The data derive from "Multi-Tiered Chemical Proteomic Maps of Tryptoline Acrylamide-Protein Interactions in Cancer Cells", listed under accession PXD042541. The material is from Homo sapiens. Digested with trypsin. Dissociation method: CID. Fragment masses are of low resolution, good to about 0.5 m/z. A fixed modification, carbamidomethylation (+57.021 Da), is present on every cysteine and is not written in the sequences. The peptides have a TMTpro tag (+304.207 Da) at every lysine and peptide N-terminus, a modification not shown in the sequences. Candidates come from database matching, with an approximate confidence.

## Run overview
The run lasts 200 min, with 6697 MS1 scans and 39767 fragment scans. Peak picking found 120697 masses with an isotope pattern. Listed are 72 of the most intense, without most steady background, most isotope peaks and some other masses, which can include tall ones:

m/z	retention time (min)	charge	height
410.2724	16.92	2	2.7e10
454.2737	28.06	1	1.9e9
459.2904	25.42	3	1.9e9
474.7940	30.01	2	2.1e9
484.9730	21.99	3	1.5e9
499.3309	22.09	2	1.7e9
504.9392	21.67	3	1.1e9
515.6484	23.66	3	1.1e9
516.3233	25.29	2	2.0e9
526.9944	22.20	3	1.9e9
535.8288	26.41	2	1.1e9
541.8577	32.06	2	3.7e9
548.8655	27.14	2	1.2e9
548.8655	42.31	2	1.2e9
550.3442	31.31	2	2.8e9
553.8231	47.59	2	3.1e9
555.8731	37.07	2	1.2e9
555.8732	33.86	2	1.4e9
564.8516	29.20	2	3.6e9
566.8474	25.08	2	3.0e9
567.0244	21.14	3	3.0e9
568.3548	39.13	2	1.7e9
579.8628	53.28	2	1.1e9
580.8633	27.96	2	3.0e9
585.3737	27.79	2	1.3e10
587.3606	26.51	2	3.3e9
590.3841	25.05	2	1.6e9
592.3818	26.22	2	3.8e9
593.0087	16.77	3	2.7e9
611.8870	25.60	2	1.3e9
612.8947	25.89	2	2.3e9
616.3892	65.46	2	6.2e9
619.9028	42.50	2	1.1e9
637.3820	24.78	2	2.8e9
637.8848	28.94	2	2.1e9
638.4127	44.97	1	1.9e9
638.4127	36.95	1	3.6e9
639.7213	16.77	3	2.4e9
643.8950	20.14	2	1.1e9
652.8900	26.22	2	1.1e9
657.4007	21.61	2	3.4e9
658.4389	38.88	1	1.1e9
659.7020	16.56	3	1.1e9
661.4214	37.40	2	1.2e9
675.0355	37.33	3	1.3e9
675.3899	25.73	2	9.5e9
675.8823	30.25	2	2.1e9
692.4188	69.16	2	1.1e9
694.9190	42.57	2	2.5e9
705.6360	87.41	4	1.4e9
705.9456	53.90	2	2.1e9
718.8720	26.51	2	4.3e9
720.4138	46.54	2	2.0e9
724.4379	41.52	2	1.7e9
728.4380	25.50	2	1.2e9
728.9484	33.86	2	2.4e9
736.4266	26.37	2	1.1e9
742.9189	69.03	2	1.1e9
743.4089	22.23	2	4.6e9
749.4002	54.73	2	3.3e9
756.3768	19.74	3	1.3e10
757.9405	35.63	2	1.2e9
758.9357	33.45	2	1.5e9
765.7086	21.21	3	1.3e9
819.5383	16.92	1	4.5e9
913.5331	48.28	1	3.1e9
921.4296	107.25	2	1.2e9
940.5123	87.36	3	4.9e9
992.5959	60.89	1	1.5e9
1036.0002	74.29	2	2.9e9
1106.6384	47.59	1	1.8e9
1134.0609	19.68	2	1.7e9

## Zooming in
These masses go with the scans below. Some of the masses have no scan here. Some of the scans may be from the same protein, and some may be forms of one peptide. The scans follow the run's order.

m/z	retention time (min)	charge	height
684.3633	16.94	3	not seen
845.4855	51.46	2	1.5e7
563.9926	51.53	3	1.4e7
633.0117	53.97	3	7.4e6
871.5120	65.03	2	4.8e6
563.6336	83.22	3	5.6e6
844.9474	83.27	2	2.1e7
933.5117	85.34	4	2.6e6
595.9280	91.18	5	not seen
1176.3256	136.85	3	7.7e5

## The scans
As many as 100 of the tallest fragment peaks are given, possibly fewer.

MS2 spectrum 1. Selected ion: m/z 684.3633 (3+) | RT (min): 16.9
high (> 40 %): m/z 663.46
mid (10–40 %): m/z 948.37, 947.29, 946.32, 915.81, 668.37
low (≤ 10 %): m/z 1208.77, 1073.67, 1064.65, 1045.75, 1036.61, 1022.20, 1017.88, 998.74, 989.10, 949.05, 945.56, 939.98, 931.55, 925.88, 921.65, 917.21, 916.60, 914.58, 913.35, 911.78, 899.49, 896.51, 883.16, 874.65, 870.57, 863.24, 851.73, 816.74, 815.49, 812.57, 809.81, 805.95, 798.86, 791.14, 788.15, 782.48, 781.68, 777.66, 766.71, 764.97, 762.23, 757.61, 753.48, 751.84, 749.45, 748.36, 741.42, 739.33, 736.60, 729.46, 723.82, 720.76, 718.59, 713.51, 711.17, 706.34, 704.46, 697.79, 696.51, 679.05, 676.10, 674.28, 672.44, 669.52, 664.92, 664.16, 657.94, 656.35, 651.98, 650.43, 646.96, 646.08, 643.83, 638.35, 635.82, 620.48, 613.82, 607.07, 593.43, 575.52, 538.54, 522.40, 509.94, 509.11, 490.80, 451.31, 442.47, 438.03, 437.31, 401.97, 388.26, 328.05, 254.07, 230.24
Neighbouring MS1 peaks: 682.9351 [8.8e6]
Proposed peptide: unidentified

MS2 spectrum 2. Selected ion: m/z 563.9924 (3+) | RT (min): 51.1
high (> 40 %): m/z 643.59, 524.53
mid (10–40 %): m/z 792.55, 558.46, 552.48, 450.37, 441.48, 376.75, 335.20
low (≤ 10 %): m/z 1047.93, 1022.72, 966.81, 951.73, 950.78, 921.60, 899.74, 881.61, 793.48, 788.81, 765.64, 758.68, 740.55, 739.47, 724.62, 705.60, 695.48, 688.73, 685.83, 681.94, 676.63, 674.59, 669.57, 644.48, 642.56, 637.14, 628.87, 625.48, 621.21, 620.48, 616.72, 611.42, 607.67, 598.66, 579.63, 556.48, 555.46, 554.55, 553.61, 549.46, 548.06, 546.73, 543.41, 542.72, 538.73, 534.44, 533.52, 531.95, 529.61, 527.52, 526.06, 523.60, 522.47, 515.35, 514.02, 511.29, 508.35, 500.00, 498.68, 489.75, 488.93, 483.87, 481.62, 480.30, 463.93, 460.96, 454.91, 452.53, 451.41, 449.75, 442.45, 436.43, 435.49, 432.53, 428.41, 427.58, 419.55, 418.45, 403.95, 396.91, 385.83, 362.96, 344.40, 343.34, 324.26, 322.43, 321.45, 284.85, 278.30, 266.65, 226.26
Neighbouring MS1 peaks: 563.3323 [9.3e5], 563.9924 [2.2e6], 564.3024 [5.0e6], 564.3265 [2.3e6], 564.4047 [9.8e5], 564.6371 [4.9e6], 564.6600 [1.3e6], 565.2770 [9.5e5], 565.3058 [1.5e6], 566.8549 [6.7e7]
Proposed peptide: LPQPPEVGPQPAR
Chance of being right: 0.99
Protein: RNA-binding protein 33 (RBM33, Q96EV2)
Labelled peaks:
mz,ion
343.34,y3
362.96,y7^2
427.58,y8^2
524.53,y10^2
637.14,y12^2
418.45,b1
643.59,b3
533.52,b7^2
674.59,b10^2
558.46,precursor-H2O^3
419.55,b1 M+1
644.48,b3 M+1

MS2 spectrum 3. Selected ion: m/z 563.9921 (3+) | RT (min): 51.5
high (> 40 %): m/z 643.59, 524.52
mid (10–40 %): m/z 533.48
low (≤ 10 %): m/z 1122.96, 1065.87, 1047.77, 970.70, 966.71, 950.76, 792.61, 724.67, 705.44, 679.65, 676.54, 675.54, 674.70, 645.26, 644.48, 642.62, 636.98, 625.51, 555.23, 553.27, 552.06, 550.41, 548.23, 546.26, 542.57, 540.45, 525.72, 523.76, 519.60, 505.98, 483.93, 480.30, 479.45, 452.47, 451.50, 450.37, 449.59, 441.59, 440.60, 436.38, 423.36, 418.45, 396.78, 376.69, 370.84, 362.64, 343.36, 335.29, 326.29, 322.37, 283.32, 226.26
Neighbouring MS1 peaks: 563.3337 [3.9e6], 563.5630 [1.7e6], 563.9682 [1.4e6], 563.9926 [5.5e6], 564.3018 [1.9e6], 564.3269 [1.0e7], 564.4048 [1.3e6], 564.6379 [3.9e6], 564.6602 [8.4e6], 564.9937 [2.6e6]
Same precursor as scan 2 and at about the same time. Shared peaks include that scan's b1, b3, b7^2, b10^2, y3, y10^2 and y12^2.
Proposed peptide: LPQPPEVGPQPAR
Chance of being right: 0.99
Protein: RNA-binding protein 33 (RBM33, Q96EV2)
Labelled peaks:
mz,ion
343.36,y3
724.67,y7
950.76,y9
524.52,y10^2
636.98,y12^2
418.45,b1
643.59,b3
966.71,b6
483.93,b6^2
533.48,b7^2
674.70,b10^2
644.48,b3 M+1

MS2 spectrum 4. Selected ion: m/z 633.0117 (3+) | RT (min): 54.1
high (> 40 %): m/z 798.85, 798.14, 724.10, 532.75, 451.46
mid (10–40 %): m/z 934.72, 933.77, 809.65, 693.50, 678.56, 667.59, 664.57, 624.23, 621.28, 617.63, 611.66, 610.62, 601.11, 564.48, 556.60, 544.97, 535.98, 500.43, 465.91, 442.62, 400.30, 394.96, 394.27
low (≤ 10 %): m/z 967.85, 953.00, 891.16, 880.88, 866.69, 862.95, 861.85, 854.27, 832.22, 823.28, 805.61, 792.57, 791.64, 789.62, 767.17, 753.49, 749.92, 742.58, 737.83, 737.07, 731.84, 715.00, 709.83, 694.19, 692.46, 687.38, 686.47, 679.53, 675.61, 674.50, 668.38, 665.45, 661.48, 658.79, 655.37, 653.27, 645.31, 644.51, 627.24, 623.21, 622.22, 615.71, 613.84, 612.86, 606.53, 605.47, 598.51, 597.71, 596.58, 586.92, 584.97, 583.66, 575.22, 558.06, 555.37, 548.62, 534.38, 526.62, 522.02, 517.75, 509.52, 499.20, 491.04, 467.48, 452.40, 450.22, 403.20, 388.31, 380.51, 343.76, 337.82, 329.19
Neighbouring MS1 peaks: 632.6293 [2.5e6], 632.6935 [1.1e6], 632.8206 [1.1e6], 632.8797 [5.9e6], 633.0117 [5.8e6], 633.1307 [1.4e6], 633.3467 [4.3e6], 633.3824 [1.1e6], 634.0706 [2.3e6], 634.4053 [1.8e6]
Proposed peptide: EDHLMSAMNIK
Chance of being right: 0.99
Protein: Polyhomeotic-like protein 3 (PHC3, Q8NDX5) (or a close relative)
Labelled peaks:
mz,ion
451.46,y1
564.48,y2
678.56,y3
809.65,y4
686.47,b3
400.30,b4^2
465.91,b5^2
544.97,b7^2
610.62,b8^2
667.59,b9^2
724.10,b10^2
791.64,y4-H2O
500.43,b6-H2O^2
535.98,b7-H2O^2
627.24,precursor-H2O^3
452.40,y1 M+1
679.53,y3 M+1

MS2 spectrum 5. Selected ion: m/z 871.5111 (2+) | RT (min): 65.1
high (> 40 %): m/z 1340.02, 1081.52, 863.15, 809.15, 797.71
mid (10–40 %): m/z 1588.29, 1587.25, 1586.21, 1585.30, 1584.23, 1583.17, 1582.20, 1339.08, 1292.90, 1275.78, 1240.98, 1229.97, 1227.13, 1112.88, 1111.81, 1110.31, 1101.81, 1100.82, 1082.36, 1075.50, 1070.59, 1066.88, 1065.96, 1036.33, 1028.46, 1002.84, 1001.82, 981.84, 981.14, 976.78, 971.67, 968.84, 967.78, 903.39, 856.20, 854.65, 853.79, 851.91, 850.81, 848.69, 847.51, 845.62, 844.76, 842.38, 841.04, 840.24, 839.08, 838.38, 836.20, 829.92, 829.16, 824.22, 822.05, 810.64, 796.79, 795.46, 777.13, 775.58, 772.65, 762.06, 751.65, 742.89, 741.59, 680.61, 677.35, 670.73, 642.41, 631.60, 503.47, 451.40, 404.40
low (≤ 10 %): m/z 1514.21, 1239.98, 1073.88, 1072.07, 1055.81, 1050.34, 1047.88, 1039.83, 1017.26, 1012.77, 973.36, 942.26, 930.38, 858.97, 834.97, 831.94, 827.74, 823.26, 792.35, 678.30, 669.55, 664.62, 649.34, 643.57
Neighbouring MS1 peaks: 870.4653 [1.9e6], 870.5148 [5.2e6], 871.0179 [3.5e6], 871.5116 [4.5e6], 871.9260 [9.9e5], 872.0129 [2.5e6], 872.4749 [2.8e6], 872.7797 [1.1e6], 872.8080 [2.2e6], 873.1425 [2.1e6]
Proposed peptide: VVQGSPEVPGITVR
Chance of being right: 0.90
Protein: Integrator complex subunit 1 (INTS1, Q8N201)
Labelled peaks:
mz,ion
642.41,y6
741.59,y7
967.78,y9
1111.81,y11
404.40,b1
503.47,b2
631.60,b3
775.58,b5
1001.82,b7
1100.82,b8
854.65,b6-H2O
643.57,y6 M+1

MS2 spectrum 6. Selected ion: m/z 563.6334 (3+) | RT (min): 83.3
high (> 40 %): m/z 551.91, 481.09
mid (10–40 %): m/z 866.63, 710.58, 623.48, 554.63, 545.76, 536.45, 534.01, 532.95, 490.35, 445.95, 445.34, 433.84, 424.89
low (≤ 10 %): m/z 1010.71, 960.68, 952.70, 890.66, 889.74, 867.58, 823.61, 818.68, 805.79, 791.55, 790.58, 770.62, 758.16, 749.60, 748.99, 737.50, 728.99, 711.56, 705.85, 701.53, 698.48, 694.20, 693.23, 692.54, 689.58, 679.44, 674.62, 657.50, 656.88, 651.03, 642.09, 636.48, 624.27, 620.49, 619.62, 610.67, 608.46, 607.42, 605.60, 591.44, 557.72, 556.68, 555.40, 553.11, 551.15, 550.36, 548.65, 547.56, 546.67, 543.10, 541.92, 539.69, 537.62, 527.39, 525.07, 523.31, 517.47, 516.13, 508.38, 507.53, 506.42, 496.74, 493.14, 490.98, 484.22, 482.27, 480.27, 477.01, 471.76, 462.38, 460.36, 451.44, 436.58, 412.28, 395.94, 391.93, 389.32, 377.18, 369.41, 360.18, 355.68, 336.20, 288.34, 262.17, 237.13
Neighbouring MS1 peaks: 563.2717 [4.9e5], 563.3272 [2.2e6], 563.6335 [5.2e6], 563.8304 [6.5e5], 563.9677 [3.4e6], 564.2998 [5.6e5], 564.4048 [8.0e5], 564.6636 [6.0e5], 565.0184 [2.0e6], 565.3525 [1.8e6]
Proposed peptide: MEATELSSFTIR
Chance of being right: 0.99
Protein: Transmembrane protein PVRIG (PVRIG, Q6DKI7)
Labelled peaks:
mz,ion
288.34,y2
389.32,y3
536.45,y4
623.48,y5
710.58,y6
823.61,y7
477.01,y8^2
527.39,y9^2
636.48,b3
737.50,b4
866.63,b5
433.84,b5^2
490.35,b6^2
534.01,b7^2
525.07,b7-H2O^2
537.62,y4 M+1
711.56,y6 M+1
867.58,b5 M+1

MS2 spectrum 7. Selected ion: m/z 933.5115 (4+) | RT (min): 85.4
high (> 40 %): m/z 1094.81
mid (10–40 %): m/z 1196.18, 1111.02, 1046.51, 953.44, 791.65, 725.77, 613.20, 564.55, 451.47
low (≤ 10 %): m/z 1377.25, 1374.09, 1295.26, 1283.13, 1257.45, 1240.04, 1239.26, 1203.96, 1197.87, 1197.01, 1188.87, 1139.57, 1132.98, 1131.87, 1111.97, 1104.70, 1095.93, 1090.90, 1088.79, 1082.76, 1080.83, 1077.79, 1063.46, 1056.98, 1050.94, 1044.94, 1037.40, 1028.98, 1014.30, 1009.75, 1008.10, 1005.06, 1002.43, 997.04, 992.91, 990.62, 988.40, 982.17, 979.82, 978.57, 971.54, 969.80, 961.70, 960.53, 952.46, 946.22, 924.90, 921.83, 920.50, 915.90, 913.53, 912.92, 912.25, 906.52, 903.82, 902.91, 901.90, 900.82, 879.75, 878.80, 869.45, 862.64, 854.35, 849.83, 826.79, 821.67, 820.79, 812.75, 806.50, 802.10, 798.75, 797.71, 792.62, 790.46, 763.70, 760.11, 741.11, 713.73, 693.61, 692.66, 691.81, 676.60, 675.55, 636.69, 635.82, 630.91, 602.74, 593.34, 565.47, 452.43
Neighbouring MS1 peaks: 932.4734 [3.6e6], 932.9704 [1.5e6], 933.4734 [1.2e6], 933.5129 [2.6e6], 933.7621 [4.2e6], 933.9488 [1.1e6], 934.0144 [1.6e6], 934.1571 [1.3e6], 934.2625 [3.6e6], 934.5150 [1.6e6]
Proposed peptide: VVECKPQPCVVSVEGLSSSTTDAQLK
Chance of being right: 0.99
Protein: RNA-binding protein 33 (RBM33, Q96EV2)
Labelled peaks:
mz,ion
451.47,y1
564.55,y2
692.66,y3
763.70,y4
979.82,y6
1080.83,y7
613.20,b5^2
725.77,b7^2
903.82,b10^2
953.44,b11^2
1046.51,b13^2
1111.02,b14^2
452.43,y1 M+1
565.47,y2 M+1
693.61,y3 M+1

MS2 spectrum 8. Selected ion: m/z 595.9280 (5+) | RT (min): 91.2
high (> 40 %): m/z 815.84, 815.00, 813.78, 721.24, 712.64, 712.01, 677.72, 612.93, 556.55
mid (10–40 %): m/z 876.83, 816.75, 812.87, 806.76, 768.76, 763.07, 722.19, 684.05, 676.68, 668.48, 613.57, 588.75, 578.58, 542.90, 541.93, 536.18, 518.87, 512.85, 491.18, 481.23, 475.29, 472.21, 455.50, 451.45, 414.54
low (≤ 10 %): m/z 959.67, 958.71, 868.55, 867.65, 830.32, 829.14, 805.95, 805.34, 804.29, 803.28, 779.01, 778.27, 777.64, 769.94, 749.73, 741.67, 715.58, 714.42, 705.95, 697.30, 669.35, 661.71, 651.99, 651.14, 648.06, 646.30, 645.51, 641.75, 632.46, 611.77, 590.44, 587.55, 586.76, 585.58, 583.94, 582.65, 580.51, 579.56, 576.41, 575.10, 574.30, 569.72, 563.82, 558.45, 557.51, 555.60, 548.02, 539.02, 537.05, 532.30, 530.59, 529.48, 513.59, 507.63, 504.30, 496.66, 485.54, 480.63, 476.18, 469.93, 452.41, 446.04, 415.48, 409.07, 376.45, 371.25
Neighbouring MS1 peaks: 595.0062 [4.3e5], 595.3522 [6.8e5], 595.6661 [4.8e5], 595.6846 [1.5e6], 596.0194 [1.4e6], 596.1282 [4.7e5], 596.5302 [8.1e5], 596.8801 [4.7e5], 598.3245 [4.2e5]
Proposed peptide: AVEHLDDLPGALSELSDLHAHK
Chance of being right: 0.99
Protein: Hemoglobin subunit alpha (HBA, P01966, Bos taurus) (or a close relative), a common contaminant
Labelled peaks:
mz,ion
451.45,y1
455.50,y5^2
556.55,y7^2
612.93,y8^2
677.72,y9^2
518.87,y11^3
812.87,y12^2
475.29,b2
676.68,b10^2
712.01,b11^2
768.76,b12^2
876.83,b14^2
452.41,y1 M+1
476.18,b2 M+1

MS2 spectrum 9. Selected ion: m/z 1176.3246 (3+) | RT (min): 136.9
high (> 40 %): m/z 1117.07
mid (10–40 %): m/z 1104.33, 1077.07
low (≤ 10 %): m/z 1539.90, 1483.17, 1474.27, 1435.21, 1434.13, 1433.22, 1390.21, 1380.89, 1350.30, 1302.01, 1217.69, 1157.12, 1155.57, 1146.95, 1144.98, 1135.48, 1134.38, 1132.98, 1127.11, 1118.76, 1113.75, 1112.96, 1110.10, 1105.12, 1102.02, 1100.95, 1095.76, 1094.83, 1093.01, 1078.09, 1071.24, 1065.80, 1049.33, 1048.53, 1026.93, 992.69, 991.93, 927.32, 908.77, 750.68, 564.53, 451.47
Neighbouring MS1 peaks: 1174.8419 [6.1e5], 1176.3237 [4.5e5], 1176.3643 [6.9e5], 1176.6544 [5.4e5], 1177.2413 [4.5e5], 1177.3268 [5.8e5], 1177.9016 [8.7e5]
Proposed peptide: GEDLTSEHPLLEQVELPAVASVSASVIK
Chance of being right: 0.90
Protein: Polyhomeotic-like protein 3 (PHC3, Q8NDX5)
Labelled peaks:
mz,ion
991.93,b15^2
1048.53,b16^2
1433.22,b25^2

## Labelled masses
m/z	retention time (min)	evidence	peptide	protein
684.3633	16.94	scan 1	no label	-
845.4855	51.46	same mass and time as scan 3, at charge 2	LPQPPEVGPQPAR	RBM33
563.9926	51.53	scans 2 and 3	LPQPPEVGPQPAR	RBM33
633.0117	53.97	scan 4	EDHLMSAMNIK	PHC3 (or a close relative)
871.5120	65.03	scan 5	VVQGSPEVPGITVR	INTS1
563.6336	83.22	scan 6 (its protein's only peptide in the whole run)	MEATELSSFTIR	PVRIG (rests on one peptide)
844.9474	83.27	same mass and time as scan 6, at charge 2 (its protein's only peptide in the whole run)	MEATELSSFTIR	PVRIG (rests on one peptide)
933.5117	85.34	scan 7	VVECKPQPCVVSVEGLSSSTTDAQLK	RBM33
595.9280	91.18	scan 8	AVEHLDDLPGALSELSDLHAHK	HBA of Bos taurus (or a close relative), a contaminant
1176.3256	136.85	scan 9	GEDLTSEHPLLEQVELPAVASVSASVIK	PHC3

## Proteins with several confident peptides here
- Scans 2, 3 and 7: 2 peptides of RNA-binding protein 33 (RBM33, Q96EV2). These scans cover residues 1010-1022 and 1090-1115 of its 1170 residues.
- Scans 4 and 9: 2 peptides of Polyhomeotic-like protein 3 (PHC3, Q8NDX5). These scans cover residues 625-652 and 956-966 of its 983 residues. 1 of the peptides could also come from a close relative.